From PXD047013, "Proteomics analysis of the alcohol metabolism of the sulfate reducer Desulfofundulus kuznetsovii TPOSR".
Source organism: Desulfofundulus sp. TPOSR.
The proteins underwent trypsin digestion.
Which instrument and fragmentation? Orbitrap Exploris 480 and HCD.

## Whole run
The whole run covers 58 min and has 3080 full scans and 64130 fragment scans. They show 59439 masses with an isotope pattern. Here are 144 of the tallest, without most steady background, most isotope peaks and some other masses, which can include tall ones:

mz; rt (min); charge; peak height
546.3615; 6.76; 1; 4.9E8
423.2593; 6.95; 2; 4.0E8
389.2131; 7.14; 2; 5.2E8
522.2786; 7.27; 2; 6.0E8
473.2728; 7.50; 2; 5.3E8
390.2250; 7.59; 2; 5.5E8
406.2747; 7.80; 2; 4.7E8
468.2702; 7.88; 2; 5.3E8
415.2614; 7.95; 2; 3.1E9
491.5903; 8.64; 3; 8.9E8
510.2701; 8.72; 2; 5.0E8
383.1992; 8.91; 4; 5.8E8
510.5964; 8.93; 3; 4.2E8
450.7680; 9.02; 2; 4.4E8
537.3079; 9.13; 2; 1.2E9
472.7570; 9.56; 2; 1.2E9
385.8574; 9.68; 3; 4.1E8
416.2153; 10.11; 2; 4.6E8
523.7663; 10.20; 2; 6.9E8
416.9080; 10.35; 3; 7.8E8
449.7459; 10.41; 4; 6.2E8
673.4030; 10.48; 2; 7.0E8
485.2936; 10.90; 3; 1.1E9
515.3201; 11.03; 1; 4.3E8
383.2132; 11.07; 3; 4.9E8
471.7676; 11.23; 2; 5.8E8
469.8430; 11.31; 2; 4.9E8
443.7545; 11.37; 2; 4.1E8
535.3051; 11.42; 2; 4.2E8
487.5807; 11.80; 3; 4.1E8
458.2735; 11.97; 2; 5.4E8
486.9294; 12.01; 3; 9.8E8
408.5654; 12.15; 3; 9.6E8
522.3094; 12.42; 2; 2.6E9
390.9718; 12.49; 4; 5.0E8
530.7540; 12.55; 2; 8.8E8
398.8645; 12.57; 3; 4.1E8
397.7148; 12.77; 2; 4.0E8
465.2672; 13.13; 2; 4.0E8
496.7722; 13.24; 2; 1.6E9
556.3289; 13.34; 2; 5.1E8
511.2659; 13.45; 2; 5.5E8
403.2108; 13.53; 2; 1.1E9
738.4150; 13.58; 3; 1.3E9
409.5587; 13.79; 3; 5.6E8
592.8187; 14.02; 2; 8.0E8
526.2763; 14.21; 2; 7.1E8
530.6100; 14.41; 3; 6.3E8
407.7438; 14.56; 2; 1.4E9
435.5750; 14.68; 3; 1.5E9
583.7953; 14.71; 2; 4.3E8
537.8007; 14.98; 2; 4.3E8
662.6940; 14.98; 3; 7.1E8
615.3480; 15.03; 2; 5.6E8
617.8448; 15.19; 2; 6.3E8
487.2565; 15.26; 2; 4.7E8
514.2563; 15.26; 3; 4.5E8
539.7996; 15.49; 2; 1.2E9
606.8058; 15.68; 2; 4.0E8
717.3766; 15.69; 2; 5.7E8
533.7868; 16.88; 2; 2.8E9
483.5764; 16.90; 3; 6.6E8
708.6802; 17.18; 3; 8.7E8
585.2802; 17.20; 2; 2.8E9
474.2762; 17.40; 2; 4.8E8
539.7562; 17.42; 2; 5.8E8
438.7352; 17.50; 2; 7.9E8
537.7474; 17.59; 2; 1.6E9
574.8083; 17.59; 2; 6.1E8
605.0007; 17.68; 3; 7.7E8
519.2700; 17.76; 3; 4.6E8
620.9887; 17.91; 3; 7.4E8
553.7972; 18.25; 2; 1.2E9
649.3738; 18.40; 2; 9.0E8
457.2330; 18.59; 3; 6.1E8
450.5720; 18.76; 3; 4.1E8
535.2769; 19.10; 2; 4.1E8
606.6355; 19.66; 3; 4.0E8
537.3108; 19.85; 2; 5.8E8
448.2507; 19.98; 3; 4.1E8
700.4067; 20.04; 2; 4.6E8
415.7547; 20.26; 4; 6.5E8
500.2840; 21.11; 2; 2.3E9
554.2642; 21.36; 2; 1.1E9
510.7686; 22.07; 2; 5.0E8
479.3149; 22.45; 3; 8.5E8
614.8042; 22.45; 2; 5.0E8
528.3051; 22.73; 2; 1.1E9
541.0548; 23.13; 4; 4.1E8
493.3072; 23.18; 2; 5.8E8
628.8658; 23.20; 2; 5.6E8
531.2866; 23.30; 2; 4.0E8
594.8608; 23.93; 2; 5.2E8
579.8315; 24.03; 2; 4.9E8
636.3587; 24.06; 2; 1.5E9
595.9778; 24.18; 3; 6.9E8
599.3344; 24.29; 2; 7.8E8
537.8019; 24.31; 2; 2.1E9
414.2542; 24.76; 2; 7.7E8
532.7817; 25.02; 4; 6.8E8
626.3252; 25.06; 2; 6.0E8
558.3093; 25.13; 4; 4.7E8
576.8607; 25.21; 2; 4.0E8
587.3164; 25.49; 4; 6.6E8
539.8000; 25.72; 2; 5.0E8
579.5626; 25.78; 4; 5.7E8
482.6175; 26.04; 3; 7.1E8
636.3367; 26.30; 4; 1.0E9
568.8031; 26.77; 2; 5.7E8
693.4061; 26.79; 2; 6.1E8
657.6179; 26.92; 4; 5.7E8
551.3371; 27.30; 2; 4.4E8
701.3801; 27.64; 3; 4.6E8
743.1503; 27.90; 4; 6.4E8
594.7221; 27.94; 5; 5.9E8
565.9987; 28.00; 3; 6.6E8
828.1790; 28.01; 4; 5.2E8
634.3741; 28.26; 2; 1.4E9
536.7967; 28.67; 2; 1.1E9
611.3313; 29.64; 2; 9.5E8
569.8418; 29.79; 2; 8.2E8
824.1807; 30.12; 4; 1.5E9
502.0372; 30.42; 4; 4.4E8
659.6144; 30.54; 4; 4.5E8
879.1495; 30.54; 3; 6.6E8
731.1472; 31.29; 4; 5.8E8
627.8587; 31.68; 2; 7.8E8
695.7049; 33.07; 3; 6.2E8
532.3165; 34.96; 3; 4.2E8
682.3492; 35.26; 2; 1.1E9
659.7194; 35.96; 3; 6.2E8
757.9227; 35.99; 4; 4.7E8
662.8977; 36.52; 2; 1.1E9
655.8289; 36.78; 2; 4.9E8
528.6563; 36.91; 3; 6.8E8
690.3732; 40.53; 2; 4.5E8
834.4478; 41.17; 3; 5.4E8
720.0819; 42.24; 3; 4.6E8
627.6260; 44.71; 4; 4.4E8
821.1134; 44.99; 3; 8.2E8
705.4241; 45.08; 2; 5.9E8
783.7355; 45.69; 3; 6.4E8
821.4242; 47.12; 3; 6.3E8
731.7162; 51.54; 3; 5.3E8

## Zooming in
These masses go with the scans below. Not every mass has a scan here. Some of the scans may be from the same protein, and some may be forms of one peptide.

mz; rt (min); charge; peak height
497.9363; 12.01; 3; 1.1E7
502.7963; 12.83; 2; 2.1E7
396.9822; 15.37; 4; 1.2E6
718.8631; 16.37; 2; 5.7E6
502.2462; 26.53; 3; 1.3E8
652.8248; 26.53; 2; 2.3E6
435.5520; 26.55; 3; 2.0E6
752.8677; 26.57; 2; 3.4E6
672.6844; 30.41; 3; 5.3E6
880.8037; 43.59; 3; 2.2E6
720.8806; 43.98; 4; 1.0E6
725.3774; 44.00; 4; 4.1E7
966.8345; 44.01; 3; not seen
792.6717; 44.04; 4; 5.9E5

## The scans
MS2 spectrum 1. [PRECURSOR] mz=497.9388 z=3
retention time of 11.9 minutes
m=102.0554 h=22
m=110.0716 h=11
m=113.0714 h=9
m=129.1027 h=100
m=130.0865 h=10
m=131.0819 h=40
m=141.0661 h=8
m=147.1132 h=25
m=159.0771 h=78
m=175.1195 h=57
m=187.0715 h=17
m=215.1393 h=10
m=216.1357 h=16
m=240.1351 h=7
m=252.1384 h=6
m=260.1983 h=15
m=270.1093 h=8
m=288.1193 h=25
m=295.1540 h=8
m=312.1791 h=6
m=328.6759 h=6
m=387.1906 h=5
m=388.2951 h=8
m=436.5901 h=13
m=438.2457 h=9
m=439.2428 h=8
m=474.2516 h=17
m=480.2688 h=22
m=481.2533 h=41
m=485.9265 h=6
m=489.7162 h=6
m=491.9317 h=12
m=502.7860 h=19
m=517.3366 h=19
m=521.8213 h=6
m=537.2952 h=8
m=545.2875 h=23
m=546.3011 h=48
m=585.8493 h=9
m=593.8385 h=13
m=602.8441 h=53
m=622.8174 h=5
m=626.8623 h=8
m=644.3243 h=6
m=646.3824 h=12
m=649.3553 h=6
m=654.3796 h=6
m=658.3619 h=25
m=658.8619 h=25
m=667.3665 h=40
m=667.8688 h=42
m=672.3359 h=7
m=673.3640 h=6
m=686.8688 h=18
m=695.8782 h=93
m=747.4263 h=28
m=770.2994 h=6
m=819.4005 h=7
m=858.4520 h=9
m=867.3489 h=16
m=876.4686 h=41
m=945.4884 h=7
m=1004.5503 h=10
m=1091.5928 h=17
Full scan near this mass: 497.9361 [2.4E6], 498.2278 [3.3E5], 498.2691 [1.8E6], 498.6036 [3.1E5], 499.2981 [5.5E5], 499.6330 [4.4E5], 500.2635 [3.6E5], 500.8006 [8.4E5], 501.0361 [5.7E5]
Assignments:
| m/z | ion |
|---|---|
| 147.11 | y1 +K |
| 260.20 | y2 +L |
| 388.30 | y3 +K |
| 517.34 | y4 +E |
| 646.38 | y5 +E |
| 747.43 | y6 +T |
| 876.47 | y7 +E |
| 502.79 | y8 2+ +K |
| 1091.59 | y9 +S |
| 546.30 | y9 2+ |
| 602.84 | y10 2+ +L |
| 667.37 | y11 2+ +E |
| 695.88 | y12 2+ +G |
| 159.08 | b2 +TG |
| 288.12 | b3 +E |
| 129.10 | y1-H2O |
| 130.09 | y1-NH3 |
| 858.45 | y7-H2O |
| 537.30 | y9-H2O 2+ |
| 593.84 | y10-H2O 2+ |
| 658.36 | y11-H2O 2+ |
| 686.87 | y12-H2O 2+ |
| 141.07 | b2-H2O |
| 270.11 | b3-H2O |
| 131.08 | a2 |
| 491.93 | parent-H2O 3+ |
| 187.07 | internal GE |
| 216.14 | internal SK |
| 387.19 | internal EEK |
| 102.06 | imm. E |
| 658.86 | y11-H2O 2+ iso1 |
| 667.87 | y11 2+ iso1 |
Top hit: TGELSKETEEKLK (confidence 99%)
From: ATP synthase subunit alpha (atpA, A0A1M6HP06, Desulfofundulus thermosubterraneus)

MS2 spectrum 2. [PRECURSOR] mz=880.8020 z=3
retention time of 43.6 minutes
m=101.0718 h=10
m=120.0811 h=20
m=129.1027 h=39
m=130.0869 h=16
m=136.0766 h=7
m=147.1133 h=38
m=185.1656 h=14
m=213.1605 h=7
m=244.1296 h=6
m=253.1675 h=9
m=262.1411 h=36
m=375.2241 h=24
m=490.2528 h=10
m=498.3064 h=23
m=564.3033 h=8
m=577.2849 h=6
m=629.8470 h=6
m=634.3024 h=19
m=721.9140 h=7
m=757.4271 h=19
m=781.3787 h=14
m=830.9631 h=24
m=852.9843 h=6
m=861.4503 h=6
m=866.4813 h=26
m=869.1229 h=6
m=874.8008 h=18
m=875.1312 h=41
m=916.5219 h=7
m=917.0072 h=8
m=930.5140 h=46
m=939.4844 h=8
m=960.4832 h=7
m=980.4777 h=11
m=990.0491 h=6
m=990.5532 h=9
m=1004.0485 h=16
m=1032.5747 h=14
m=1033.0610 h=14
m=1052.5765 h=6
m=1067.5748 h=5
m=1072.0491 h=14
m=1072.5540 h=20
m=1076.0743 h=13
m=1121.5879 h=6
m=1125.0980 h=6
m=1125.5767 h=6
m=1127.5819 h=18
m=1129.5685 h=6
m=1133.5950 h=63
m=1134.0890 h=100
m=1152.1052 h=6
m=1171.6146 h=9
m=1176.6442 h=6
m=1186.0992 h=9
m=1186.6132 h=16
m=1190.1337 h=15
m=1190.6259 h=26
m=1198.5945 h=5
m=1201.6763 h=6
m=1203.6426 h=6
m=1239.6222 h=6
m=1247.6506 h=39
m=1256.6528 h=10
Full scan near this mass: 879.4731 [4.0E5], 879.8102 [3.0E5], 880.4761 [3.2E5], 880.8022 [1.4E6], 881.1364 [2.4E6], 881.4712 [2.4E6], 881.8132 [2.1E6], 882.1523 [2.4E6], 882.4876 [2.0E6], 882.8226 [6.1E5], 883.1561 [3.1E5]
Assignments:
| m/z | ion |
|---|---|
| 147.11 | y1 +K |
| 262.14 | y2 +D |
| 375.22 | y3 +L |
| 490.25 | y4 +D |
| 577.28 | y5 +S |
| 634.30 | y6 +G |
| 781.38 | y7 +F |
| 980.48 | y9 +AQ |
| 1198.59 | y11 +AF |
| 1072.05 | y19 2+ |
| 1129.57 | y20 2+ +D |
| 1186.10 | y21 2+ +L |
| 498.31 | b4 |
| 629.85 | b10 2+ |
| 721.91 | b12 2+ +LA |
| 757.43 | b13 2+ +A |
| 830.96 | b14 2+ +F |
| 866.48 | b15 2+ +A |
| 930.51 | b16 2+ +Q |
| 1004.05 | b17 2+ +F |
| 1032.57 | b18 2+ +G |
| 1076.07 | b19 2+ +S |
| 1133.60 | b20 2+ +D |
| 1190.13 | b21 2+ +L |
| 1247.65 | b22 2+ +D |
| 129.10 | y1-H2O |
| 130.09 | y1-NH3 |
| 244.13 | y2-H2O |
| 253.17 | b2-NH3 |
| 1067.57 | b19-NH3 2+ |
| 874.80 | parent-H2O 3+ |
| 875.13 | parent-NH3 3+ |
| 101.07 | imm. Q |
| 120.08 | imm. F |
| 136.08 | imm. Y |
| 1072.55 | y19 2+ iso1 |
| 1134.09 | b20 2+ iso1 |
| 1190.63 | b21 2+ iso1 |
Top hit: LRLDLAQYRELAAFAQFGSDLDK (confidence 99%)
From: ATP synthase subunit alpha (atpA, A0A1M6HP06, Desulfofundulus thermosubterraneus)

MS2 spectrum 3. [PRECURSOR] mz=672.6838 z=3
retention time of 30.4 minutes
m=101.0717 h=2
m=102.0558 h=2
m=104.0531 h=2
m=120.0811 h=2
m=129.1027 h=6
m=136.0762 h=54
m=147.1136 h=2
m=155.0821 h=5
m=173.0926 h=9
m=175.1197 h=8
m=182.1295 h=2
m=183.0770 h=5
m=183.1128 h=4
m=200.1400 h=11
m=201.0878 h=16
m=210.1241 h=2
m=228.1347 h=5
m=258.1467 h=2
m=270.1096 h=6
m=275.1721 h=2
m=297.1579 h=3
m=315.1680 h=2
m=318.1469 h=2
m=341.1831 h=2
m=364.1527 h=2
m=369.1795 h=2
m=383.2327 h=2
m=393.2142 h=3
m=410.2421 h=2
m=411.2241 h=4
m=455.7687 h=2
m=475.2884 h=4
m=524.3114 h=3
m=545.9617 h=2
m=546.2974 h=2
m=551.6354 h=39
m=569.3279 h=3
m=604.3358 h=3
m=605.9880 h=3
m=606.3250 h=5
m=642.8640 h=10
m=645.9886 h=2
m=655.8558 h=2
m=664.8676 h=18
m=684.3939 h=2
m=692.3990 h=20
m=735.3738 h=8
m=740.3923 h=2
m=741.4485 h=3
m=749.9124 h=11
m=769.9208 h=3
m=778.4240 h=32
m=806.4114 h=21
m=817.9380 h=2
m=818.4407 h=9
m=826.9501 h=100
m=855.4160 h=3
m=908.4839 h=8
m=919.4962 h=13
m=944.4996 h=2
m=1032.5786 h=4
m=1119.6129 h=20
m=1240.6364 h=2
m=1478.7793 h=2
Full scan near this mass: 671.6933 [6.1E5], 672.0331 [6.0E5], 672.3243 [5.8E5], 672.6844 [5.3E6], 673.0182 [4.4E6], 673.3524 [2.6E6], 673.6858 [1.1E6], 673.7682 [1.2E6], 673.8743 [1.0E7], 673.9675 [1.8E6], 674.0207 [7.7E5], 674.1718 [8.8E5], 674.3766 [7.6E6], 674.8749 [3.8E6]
Assignments:
| m/z | ion |
|---|---|
| 175.12 | y1 +R |
| 455.77 | y7 2+ |
| 569.33 | y9 2+ +NL |
| 642.86 | y10 2+ +F |
| 692.40 | y11 2+ +V |
| 749.91 | y12 2+ +D |
| 778.42 | y13 2+ +G |
| 826.95 | y14 2+ +P |
| 551.64 | y14 3+ |
| 908.48 | y15 2+ +Y |
| 605.99 | y15 3+ |
| 201.09 | b2 +EA |
| 364.15 | b3 +Y |
| 817.94 | y14-H2O 2+ |
| 818.44 | y14-NH3 2+ |
| 183.08 | b2-H2O |
| 102.06 | a1 |
| 173.09 | a2 |
| 155.08 | internal PG |
| 200.14 | internal NL-CO |
| 228.13 | internal NL |
| 270.11 | internal PGD |
| 318.15 | internal YPG |
| 369.18 | internal PGDV |
| 120.08 | imm. F |
| 136.08 | imm. Y |
| 606.33 | y15 3+ iso1 |
Top hit: EAYPGDVFNLHSRLLER (confidence 99%)
From: ATP synthase subunit alpha (atpA, A0A1M6HP06, Desulfofundulus thermosubterraneus)

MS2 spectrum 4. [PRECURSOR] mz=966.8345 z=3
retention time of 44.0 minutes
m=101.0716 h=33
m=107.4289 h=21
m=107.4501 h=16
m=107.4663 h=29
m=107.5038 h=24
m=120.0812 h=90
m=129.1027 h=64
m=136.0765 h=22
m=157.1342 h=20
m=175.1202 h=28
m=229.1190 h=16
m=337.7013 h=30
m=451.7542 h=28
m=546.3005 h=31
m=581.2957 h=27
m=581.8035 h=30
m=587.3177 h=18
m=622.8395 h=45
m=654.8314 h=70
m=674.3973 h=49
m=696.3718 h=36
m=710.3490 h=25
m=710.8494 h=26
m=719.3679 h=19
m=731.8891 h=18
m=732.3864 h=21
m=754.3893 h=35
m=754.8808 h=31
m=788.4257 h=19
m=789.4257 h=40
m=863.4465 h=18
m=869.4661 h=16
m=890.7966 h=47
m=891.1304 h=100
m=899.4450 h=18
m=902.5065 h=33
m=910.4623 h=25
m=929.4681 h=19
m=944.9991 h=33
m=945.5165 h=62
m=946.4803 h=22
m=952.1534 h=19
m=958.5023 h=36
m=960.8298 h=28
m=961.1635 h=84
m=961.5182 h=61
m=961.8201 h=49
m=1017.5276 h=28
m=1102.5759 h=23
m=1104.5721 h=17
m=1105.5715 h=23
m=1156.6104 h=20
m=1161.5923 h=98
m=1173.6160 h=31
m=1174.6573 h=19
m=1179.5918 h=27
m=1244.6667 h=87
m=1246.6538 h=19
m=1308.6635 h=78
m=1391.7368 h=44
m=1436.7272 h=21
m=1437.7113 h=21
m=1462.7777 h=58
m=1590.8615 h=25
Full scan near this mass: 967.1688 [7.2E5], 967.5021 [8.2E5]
Assignments:
| m/z | ion |
|---|---|
| 175.12 | y1 +R |
| 546.30 | y5 |
| 674.40 | y6 +K |
| 337.70 | y6 2+ |
| 789.43 | y7 +D |
| 902.51 | y8 +L |
| 451.75 | y8 2+ |
| 1017.53 | y9 +D |
| 1104.57 | y10 +S |
| 1161.59 | y11 +G |
| 581.30 | y11 2+ |
| 1308.66 | y12 +F |
| 654.83 | y12 2+ |
| 1436.73 | y13 +Q |
| 754.39 | y14 2+ +A |
| 863.45 | y16 2+ +AF |
| 1179.59 | y21 2+ |
| 890.80 | y24 3+ +LAQ |
| 229.12 | b2 +LD |
| 1102.58 | b9 |
| 1173.62 | b10 +A |
| 587.32 | b10 2+ |
| 1244.67 | b11 +A |
| 622.84 | b11 2+ |
| 1391.74 | b12 +F |
| 696.37 | b12 2+ |
| 1462.78 | b13 +A |
| 731.89 | b13 2+ |
| 869.47 | b15 2+ +QF |
| 710.35 | y13-NH3 2+ |
| 946.48 | y18-H2O 2+ |
| 1156.61 | b10-NH3 |
| 960.83 | parent-H2O 3+ |
| 961.16 | parent-NH3 3+ |
| 101.07 | imm. Q |
| 120.08 | imm. F |
| 136.08 | imm. Y |
| 710.85 | y13-NH3 2+ iso1 |
| 732.39 | b13 2+ iso1 |
| 891.13 | y24 3+ iso1 |
| 1105.57 | y10 iso1 |
Top hit: LDLAQYRELAAFAQFGSDLDKATQAR (confidence 99%)
From: ATP synthase subunit alpha (atpA, A0A1M6HP06, Desulfofundulus thermosubterraneus)

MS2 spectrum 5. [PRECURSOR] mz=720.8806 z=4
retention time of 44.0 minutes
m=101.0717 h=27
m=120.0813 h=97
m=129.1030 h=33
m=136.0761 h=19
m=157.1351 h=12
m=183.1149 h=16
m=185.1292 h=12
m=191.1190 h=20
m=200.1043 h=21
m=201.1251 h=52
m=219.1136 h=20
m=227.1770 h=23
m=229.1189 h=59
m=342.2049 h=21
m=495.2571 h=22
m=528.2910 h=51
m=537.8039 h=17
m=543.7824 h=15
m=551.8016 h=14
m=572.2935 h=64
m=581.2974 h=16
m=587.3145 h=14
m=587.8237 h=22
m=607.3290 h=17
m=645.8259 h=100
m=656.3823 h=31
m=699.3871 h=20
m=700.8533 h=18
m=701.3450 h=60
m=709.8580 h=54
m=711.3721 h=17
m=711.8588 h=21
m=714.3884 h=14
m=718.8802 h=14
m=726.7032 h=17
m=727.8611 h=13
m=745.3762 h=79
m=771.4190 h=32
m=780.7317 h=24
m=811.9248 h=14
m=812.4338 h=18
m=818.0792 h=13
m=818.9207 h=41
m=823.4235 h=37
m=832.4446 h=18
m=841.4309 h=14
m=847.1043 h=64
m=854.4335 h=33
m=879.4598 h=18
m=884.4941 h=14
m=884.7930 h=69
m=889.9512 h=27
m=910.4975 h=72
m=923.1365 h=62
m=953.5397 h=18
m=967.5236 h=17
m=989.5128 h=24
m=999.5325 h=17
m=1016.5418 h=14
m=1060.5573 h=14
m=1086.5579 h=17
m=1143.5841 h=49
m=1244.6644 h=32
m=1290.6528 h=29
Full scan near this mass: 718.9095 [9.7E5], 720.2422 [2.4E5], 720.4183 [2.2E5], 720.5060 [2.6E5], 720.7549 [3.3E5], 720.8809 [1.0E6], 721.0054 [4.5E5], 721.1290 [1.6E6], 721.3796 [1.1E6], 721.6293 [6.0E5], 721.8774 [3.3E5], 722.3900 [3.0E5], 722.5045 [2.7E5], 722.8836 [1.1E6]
Relative to scan 4, this peptide measures about 17.99 Da lighter. The peaks in common include scan 4's b2, b10 2+ and b11. Shifted by that mass, divided by the ion's charge: scan 4's y7 to 771.42, y9 to 999.53, y11 to 1143.58, y11 2+ to 572.29, y12 to 1290.65.
Assignments:
| m/z | ion |
|---|---|
| 528.29 | y5 |
| 656.38 | y6 +K |
| 771.42 | y7 +D |
| 884.49 | y8 +L |
| 999.53 | y9 +D |
| 1086.56 | y10 +S |
| 543.78 | y10 2+ |
| 1143.58 | y11 +G |
| 572.29 | y11 2+ |
| 1290.65 | y12 +F |
| 645.83 | y12 2+ |
| 709.86 | y13 2+ +Q |
| 745.38 | y14 2+ +A |
| 818.92 | y15 2+ +F |
| 854.43 | y16 2+ +A |
| 889.95 | y17 2+ +A |
| 780.73 | y21 3+ |
| 823.42 | y22 3+ +Q |
| 847.10 | y23 3+ +A |
| 884.79 | y24 3+ +L |
| 923.14 | y25 3+ +D |
| 229.12 | b2 +LD |
| 342.20 | b3 +L |
| 989.51 | b8 |
| 495.26 | b8 2+ |
| 551.80 | b9 2+ +L |
| 587.31 | b10 2+ +A |
| 1244.66 | b11 +A |
| 700.85 | y13-H2O 2+ |
| 701.35 | y13-NH3 2+ |
| 201.13 | a2 |
| 157.14 | internal LA-CO |
| 185.13 | internal LA |
| 191.12 | internal AF-CO |
| 200.10 | internal AQ |
| 219.11 | internal AF |
| 101.07 | imm. Q |
| 120.08 | imm. F |
| 136.08 | imm. Y |
Top hit: LDLAQYRELAAFAQFGSDLDKAT[Dehydrated]QAR (confidence 85%)
From: ATP synthase subunit alpha (atpA, A0A1M6HP06, Desulfofundulus thermosubterraneus)

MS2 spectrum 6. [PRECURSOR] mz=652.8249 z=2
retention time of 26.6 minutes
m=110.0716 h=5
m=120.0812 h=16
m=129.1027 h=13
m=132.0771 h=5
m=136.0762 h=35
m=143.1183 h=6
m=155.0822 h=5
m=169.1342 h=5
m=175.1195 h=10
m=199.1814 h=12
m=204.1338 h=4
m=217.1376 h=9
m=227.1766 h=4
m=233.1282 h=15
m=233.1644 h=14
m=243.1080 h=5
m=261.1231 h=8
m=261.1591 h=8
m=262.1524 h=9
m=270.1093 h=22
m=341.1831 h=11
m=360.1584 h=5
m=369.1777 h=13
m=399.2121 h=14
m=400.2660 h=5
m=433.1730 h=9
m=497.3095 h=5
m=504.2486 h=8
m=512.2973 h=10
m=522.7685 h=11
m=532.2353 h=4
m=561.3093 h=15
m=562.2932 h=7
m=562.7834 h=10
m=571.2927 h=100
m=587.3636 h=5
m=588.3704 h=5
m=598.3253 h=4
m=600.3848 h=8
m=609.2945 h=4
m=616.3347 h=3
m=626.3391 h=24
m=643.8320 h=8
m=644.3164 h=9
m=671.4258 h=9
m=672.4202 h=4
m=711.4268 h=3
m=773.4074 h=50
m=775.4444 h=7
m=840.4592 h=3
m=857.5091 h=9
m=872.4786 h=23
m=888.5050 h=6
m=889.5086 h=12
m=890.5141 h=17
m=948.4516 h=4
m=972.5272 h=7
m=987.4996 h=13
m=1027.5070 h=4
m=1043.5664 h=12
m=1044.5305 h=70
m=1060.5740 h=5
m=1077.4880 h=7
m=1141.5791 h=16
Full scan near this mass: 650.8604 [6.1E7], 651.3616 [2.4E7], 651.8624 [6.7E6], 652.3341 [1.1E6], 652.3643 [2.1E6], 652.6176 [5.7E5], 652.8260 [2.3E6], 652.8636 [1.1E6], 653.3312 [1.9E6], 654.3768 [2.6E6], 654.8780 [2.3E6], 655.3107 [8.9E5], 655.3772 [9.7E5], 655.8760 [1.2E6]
Assignments:
| m/z | ion |
|---|---|
| 175.12 | y1 +R |
| 262.15 | y2 +S |
| 399.21 | y3 +H |
| 512.30 | y4 +L |
| 626.34 | y5 +N |
| 773.41 | y6 +F |
| 872.48 | y7 +V |
| 987.50 | y8 +D |
| 1044.53 | y9 +G |
| 522.77 | y9 2+ |
| 1141.58 | y10 +P |
| 571.29 | y10 2+ |
| 261.12 | b2 +YP |
| 433.17 | b4 +GD |
| 532.24 | b5 +V |
| 1027.51 | y9-NH3 |
| 562.29 | y10-H2O 2+ |
| 562.78 | y10-NH3 2+ |
| 233.13 | a2 |
| 504.25 | a5 |
| 644.32 | parent-NH3 2+ |
| 155.08 | internal PG |
| 270.11 | internal PGD |
| 369.18 | internal PGDV |
| 110.07 | imm. H |
| 120.08 | imm. F |
| 136.08 | imm. Y |
Top hit: YPGDVFNLHSR (confidence 99%)
From: ATP synthase subunit alpha (atpA, A0A1M6HP06, Desulfofundulus thermosubterraneus)

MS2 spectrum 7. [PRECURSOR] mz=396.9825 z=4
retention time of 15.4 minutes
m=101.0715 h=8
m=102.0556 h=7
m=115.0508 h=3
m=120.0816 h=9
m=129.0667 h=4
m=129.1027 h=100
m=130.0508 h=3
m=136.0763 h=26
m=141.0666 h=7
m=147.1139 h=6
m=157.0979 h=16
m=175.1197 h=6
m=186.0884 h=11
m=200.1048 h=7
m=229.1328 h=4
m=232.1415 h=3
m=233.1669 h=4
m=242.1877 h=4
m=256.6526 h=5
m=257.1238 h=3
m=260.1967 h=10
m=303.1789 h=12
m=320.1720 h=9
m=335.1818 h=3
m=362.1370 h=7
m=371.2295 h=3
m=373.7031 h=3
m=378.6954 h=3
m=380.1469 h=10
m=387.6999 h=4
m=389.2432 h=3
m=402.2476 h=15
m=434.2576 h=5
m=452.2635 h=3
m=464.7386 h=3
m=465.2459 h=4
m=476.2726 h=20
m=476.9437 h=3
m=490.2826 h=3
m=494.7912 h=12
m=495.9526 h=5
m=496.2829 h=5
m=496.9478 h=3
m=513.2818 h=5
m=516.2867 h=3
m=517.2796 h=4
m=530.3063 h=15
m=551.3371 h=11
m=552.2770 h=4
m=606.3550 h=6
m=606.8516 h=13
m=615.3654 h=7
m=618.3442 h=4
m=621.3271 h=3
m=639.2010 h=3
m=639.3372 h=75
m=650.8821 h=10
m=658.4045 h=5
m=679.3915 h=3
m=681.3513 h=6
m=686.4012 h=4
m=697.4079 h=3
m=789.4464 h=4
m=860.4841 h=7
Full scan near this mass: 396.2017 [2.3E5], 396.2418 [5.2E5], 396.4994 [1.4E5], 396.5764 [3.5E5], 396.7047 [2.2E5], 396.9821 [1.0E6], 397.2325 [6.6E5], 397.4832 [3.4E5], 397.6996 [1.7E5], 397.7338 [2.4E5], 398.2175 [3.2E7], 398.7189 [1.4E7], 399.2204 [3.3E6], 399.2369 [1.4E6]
Assignments:
| m/z | ion |
|---|---|
| 175.12 | y1 +R |
| 232.14 | y2 +G |
| 303.18 | y3 +A |
| 402.25 | y4 +V |
| 530.31 | y5 +Q |
| 658.40 | y6 +K |
| 789.45 | y7 +M |
| 860.48 | y8 +A |
| 494.79 | y9 2+ +K |
| 551.34 | y10 2+ +I |
| 615.37 | y11 2+ +Q |
| 650.88 | y12 2+ +A |
| 434.26 | y12 3+ |
| 686.40 | y13 2+ +A |
| 476.94 | y14 3+ +G |
| 495.95 | y15 3+ +G |
| 157.10 | b2 +VG |
| 513.28 | y5-NH3 |
| 606.85 | y11-NH3 2+ |
| 129.10 | a2 |
| 115.05 | internal GG |
| 129.07 | internal GA |
| 186.09 | internal GGA |
| 200.10 | internal AQ |
| 242.19 | internal IK |
| 257.12 | internal GGAA |
| 101.07 | imm. Q |
| 496.28 | y15 3+ iso1 |
Top hit: VGGAAQIKAMKQVAGR (confidence 99%)
From: ATP synthase subunit alpha (atpA, A0A1M6HP06, Desulfofundulus thermosubterraneus)

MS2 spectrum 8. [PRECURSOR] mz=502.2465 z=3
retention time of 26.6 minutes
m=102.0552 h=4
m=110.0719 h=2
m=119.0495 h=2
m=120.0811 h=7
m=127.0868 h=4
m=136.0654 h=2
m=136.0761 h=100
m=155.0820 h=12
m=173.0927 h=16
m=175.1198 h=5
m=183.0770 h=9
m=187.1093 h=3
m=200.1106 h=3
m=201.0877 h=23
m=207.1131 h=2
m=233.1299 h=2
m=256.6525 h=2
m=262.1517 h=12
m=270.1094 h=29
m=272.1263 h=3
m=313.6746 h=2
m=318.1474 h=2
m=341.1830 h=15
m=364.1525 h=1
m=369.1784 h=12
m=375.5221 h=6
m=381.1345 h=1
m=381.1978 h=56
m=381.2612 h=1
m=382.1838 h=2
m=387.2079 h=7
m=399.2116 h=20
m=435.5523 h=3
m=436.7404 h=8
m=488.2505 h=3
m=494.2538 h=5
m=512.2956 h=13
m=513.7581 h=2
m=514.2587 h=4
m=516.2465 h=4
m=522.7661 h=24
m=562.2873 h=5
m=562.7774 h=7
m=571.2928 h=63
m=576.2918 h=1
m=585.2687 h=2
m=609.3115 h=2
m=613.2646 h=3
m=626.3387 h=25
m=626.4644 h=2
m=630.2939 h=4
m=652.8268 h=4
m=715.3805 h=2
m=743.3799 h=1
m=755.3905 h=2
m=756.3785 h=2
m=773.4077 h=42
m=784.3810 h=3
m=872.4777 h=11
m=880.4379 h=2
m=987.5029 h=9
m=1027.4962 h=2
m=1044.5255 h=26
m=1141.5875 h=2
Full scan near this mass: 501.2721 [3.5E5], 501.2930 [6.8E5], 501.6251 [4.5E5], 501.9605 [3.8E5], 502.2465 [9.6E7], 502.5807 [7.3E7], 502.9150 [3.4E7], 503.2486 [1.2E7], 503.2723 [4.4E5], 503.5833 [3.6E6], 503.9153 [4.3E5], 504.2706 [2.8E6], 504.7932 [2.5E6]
Compared with scan 6, the neutral mass is about 200.08 Da heavier. The two peak together, so the shorter may have broken off the longer in the ion source. Recurring here: that scan's y5, y6, y7, y8, y9, y9 2+, y10 and y10 2+.
Assignments:
| m/z | ion |
|---|---|
| 175.12 | y1 +R |
| 262.15 | y2 +S |
| 399.21 | y3 +H |
| 200.11 | y3 2+ |
| 512.30 | y4 +L |
| 256.65 | y4 2+ |
| 626.34 | y5 +N |
| 313.67 | y5 2+ |
| 773.41 | y6 +F |
| 387.21 | y6 2+ |
| 872.48 | y7 +V |
| 436.74 | y7 2+ |
| 987.50 | y8 +D |
| 494.25 | y8 2+ |
| 1044.53 | y9 +G |
| 522.77 | y9 2+ |
| 1141.59 | y10 +P |
| 571.29 | y10 2+ |
| 652.83 | y11 2+ +Y |
| 435.55 | y11 3+ |
| 201.09 | b2 +EA |
| 364.15 | b3 +Y |
| 381.20 | y3-H2O |
| 382.18 | y3-NH3 |
| 609.31 | y5-NH3 |
| 755.39 | y6-H2O |
| 756.38 | y6-NH3 |
| 1027.50 | y9-NH3 |
| 513.76 | y9-H2O 2+ |
| 514.26 | y9-NH3 2+ |
| 562.29 | y10-H2O 2+ |
| 562.78 | y10-NH3 2+ |
| 183.08 | b2-H2O |
| 102.06 | a1 |
| 173.09 | a2 |
| 127.09 | internal PG-CO |
| 155.08 | internal PG |
| 270.11 | internal PGD |
| 272.13 | internal GDV |
| 318.15 | internal YPG |
| 369.18 | internal PGDV |
| 516.25 | internal PGDVF |
| 630.29 | internal PGDVFN |
| 110.07 | imm. H |
| 120.08 | imm. F |
| 136.08 | imm. Y |
Top hit: EAYPGDVFNLHSR (confidence 99%)
From: ATP synthase subunit alpha (atpA, A0A1M6HP06, Desulfofundulus thermosubterraneus)

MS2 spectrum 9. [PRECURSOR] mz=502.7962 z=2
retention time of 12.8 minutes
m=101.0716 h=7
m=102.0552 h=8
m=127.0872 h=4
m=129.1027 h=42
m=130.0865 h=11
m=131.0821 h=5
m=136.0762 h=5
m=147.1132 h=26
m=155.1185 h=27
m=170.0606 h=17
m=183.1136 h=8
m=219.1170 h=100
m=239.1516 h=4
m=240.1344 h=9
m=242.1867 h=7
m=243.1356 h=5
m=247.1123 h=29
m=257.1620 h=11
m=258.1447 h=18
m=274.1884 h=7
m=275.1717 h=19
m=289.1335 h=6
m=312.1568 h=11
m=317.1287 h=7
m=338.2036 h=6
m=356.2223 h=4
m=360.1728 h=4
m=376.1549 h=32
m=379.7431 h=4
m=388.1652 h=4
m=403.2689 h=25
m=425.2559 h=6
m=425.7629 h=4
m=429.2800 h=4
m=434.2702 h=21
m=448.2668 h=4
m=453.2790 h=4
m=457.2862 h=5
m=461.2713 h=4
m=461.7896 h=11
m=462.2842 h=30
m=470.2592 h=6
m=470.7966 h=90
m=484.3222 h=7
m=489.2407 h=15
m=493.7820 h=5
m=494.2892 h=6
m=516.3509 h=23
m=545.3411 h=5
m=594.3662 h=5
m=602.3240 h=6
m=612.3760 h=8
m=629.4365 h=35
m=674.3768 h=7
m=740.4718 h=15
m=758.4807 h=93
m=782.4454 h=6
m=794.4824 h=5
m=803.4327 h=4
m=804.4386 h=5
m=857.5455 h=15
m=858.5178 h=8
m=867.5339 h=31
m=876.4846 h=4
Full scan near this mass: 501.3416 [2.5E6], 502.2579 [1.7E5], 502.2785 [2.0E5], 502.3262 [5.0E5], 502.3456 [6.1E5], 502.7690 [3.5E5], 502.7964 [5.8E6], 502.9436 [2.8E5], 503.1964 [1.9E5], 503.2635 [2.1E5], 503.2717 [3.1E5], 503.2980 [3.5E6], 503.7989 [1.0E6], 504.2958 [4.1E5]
Assignments:
| m/z | ion |
|---|---|
| 147.11 | y1 +K |
| 275.17 | y2 +Q |
| 403.27 | y3 +K |
| 516.35 | y4 +L |
| 629.44 | y5 +L |
| 758.48 | y6 +E |
| 379.74 | y6 2+ |
| 857.55 | y7 +V |
| 429.28 | y7 2+ |
| 247.11 | b2 +M[Oxidation]V |
| 376.15 | b3 +E |
| 489.24 | b4 +L |
| 602.32 | b5 +L |
| 129.10 | y1-H2O |
| 130.09 | y1-NH3 |
| 257.16 | y2-H2O |
| 258.14 | y2-NH3 |
| 740.47 | y6-H2O |
| 183.11 | b2-CH4SO |
| 312.16 | b3-CH4SO |
| 794.48 | b7-CH4SO |
| 219.12 | a2 |
| 470.80 | parent-CH4SO 2+ |
| 242.19 | internal LK |
| 243.14 | internal EL |
| 356.22 | internal ELL |
| 101.07 | imm. Q |
| 102.06 | imm. E |
Top hit: M[Oxidation]VELLKQK (confidence 99%)
From: ATP synthase subunit alpha (atpA, A0A1M6HP06, Desulfofundulus thermosubterraneus)

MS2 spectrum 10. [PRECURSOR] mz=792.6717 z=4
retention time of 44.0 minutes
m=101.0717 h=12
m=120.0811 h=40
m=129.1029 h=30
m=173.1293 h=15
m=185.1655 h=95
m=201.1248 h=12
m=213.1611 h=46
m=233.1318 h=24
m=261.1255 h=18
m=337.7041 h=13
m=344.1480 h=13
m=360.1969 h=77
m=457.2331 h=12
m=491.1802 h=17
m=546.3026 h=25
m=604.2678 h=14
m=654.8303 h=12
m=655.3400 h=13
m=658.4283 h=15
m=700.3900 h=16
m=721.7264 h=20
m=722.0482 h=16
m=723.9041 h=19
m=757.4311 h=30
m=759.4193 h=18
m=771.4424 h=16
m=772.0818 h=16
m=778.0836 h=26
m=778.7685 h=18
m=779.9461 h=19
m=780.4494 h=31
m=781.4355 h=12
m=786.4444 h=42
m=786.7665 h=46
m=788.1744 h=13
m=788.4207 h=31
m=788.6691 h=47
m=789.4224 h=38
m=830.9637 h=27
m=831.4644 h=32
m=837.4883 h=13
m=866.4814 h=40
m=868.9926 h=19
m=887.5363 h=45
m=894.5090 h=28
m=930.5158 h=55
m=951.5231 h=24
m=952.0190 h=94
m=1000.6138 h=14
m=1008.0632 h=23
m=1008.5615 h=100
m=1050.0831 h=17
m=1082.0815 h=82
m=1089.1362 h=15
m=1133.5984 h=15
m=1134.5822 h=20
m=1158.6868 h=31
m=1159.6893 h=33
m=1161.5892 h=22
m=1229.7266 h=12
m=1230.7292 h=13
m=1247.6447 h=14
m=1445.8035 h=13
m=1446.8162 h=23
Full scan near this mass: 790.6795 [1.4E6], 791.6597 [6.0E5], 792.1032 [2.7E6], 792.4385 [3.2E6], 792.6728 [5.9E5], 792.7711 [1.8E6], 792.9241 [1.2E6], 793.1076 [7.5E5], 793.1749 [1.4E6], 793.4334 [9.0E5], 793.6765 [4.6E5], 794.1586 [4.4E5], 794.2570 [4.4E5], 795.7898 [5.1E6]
Relative to scan 4, this peptide measures about 269.18 Da heavier. Shared peaks include that scan's y5, y6 2+, y7, y11 and y12 2+. Moved by the same mass, divided by the ion's charge: scan 4's b11 2+ to 757.43 (b13 2+ here), b12 2+ to 830.96 (b14 2+ here), b13 2+ to 866.48 (b15 2+ here).
Assignments:
| m/z | ion |
|---|---|
| 546.30 | y5 |
| 337.70 | y6 2+ +K |
| 789.42 | y7 +D |
| 1161.59 | y11 |
| 654.83 | y12 2+ +F |
| 757.43 | b13 2+ |
| 830.96 | b14 2+ +F |
| 866.48 | b15 2+ +A |
| 930.52 | b16 2+ +Q |
| 1133.60 | b20 2+ |
| 1247.64 | b22 2+ +LD |
| 788.17 | parent-H2O 4+ |
| 788.42 | parent-NH3 4+ |
| 344.15 | internal DLD |
| 101.07 | imm. Q |
| 120.08 | imm. F |
| 788.67 | parent-NH3 4+ iso1 |
| 831.46 | b14 2+ iso1 |
Top hit: LRLDLAQYRELAAFAQFGSDLDKATQAR (confidence 90%)
From: ATP synthase subunit alpha (atpA, A0A1M6HP06, Desulfofundulus thermosubterraneus)
Probable second peptide in the scan: VIM[Oxidation]IDDIIDTAGTITQGAAALKK, charge 3, m/z 792.11; its peaks: b2 213.16, b3 360.20, y7 658.43, y9 887.54, y10 1000.61, y12 1158.69, y13 1229.73, y15 1445.80

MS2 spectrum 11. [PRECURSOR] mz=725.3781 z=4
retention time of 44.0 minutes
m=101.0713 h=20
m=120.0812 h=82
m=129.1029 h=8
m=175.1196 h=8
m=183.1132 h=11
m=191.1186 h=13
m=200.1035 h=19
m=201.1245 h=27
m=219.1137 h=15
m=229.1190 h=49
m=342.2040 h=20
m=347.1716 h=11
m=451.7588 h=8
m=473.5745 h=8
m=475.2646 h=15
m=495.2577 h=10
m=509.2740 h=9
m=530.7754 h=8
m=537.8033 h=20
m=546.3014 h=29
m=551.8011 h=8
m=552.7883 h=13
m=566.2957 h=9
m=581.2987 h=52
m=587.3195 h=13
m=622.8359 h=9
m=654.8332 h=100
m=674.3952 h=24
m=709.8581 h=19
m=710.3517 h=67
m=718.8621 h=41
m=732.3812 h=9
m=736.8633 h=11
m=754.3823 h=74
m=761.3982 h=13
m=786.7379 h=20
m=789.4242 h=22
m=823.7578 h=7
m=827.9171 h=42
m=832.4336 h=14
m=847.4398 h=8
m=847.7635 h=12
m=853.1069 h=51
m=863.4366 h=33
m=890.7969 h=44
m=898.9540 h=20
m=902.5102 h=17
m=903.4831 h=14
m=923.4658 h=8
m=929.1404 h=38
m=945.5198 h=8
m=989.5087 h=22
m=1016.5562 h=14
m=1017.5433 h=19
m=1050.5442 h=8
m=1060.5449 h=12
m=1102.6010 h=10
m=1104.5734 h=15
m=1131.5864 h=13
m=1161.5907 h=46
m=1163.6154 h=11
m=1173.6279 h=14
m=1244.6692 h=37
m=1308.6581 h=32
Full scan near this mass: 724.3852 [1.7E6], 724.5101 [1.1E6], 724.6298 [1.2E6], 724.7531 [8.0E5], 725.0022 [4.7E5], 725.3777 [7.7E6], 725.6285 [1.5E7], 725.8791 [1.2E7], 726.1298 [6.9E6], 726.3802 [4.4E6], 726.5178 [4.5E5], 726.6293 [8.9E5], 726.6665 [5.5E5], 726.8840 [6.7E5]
Same neutral mass as scan 4, at another charge and at about the same time. Shared peaks include scan 4's y10, y11, y11 2+, y12, y12 2+, y14 2+, y16 2+ and y24 3+.
Assignments:
| m/z | ion |
|---|---|
| 175.12 | y1 +R |
| 475.26 | y4 +TQA |
| 546.30 | y5 +A |
| 674.40 | y6 +K |
| 789.42 | y7 +D |
| 902.51 | y8 +L |
| 451.76 | y8 2+ |
| 1017.54 | y9 +D |
| 509.27 | y9 2+ |
| 1104.57 | y10 +S |
| 552.79 | y10 2+ |
| 1161.59 | y11 +G |
| 581.30 | y11 2+ |
| 1308.66 | y12 +F |
| 654.83 | y12 2+ |
| 718.86 | y13 2+ +Q |
| 754.38 | y14 2+ +A |
| 827.92 | y15 2+ +F |
| 863.44 | y16 2+ +A |
| 898.95 | y17 2+ +A |
| 732.38 | y20 3+ +REL |
| 786.74 | y21 3+ +Y |
| 853.11 | y23 3+ +AQ |
| 890.80 | y24 3+ +L |
| 929.14 | y25 3+ +D |
| 229.12 | b2 +LD |
| 342.20 | b3 +L |
| 989.51 | b8 |
| 495.26 | b8 2+ |
| 1102.60 | b9 +L |
| 551.80 | b9 2+ |
| 1173.63 | b10 +A |
| 587.32 | b10 2+ |
| 1244.67 | b11 +A |
| 622.84 | b11 2+ |
| 709.86 | y13-H2O 2+ |
| 710.35 | y13-NH3 2+ |
| 201.12 | a2 |
| 191.12 | internal AF-CO |
| 200.10 | internal AQ |
| 219.11 | internal AF |
| 347.17 | internal FAQ |
| 101.07 | imm. Q |
| 120.08 | imm. F |
Top hit: LDLAQYRELAAFAQFGSDLDKATQAR (confidence 99%)
From: ATP synthase subunit alpha (atpA, A0A1M6HP06, Desulfofundulus thermosubterraneus)

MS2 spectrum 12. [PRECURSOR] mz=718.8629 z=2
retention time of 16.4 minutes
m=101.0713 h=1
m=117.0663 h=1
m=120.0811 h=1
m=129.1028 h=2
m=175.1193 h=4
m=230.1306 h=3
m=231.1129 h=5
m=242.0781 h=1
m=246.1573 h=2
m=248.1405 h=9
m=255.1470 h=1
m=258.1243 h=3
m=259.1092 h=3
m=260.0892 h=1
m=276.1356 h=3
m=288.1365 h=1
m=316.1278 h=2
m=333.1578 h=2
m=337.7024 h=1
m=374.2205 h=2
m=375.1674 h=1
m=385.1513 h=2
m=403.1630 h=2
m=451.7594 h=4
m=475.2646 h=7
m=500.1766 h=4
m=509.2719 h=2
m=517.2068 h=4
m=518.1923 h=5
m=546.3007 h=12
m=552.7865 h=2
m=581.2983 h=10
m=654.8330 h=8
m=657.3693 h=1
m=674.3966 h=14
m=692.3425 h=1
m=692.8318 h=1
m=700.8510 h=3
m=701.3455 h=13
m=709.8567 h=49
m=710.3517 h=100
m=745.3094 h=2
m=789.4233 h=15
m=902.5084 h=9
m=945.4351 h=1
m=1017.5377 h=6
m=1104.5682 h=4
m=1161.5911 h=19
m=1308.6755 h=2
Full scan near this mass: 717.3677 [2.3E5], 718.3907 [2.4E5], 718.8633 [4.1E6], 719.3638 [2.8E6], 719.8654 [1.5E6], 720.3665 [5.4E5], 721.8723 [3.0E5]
Against scan 4, the neutral mass is about 1461.77 Da lighter. The peaks in common include scan 4's y7, y8, y8 2+, y9, y10, y11, y11 2+ and y12 2+.
Assignments:
| m/z | ion |
|---|---|
| 175.12 | y1 +R |
| 246.16 | y2 +A |
| 374.22 | y3 +Q |
| 475.26 | y4 +T |
| 546.30 | y5 +A |
| 674.40 | y6 +K |
| 337.70 | y6 2+ |
| 789.42 | y7 +D |
| 902.51 | y8 +L |
| 451.76 | y8 2+ |
| 1017.54 | y9 +D |
| 509.27 | y9 2+ |
| 1104.57 | y10 +S |
| 552.79 | y10 2+ |
| 1161.59 | y11 +G |
| 581.30 | y11 2+ |
| 654.83 | y12 2+ +F |
| 276.14 | b2 +QF |
| 333.16 | b3 +G |
| 657.37 | y6-NH3 |
| 258.12 | b2-H2O |
| 259.11 | b2-NH3 |
| 316.13 | b3-NH3 |
| 403.16 | b4-NH3 |
| 517.21 | b5-H2O |
| 518.19 | b5-NH3 |
| 945.44 | b9-NH3 |
| 101.07 | a1 |
| 248.14 | a2 |
| 709.86 | parent-H2O 2+ |
| 710.35 | parent-NH3 2+ |
| 242.08 | internal GSD-H2O |
| 260.09 | internal GSD |
| 120.08 | imm. F |
Top hit: QFGSDLDKATQAR (confidence 99%)
From: ATP synthase subunit alpha (atpA, A0A1M6HP06, Desulfofundulus thermosubterraneus)

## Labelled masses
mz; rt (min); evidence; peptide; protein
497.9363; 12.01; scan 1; TGELSKETEEKLK; atpA
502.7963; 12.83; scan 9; M[Oxidation]VELLKQK; atpA
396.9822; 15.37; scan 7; VGGAAQIKAMKQVAGR; atpA
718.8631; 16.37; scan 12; QFGSDLDKATQAR; atpA
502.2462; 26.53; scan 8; EAYPGDVFNLHSR; atpA
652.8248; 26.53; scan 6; YPGDVFNLHSR; atpA
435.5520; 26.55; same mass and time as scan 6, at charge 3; YPGDVFNLHSR; atpA
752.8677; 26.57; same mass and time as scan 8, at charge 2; EAYPGDVFNLHSR; atpA
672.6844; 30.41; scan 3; EAYPGDVFNLHSRLLER; atpA
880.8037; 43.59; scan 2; LRLDLAQYRELAAFAQFGSDLDK; atpA
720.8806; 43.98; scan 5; LDLAQYRELAAFAQFGSDLDKAT[Dehydrated]QAR; atpA
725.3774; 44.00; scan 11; LDLAQYRELAAFAQFGSDLDKATQAR; atpA
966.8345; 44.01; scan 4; LDLAQYRELAAFAQFGSDLDKATQAR; atpA
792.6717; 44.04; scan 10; LRLDLAQYRELAAFAQFGSDLDKATQAR; atpA

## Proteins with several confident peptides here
- Scans 1, 2, 3, 4, 5, 6, 7, 8, 9, 10, 11 and 12: 10 peptides of ATP synthase subunit alpha (atpA, A0A1M6HP06, Desulfofundulus thermosubterraneus). These scans cover residues 288-304, 370-413, 420-427 and 482-494 of its 509 residues.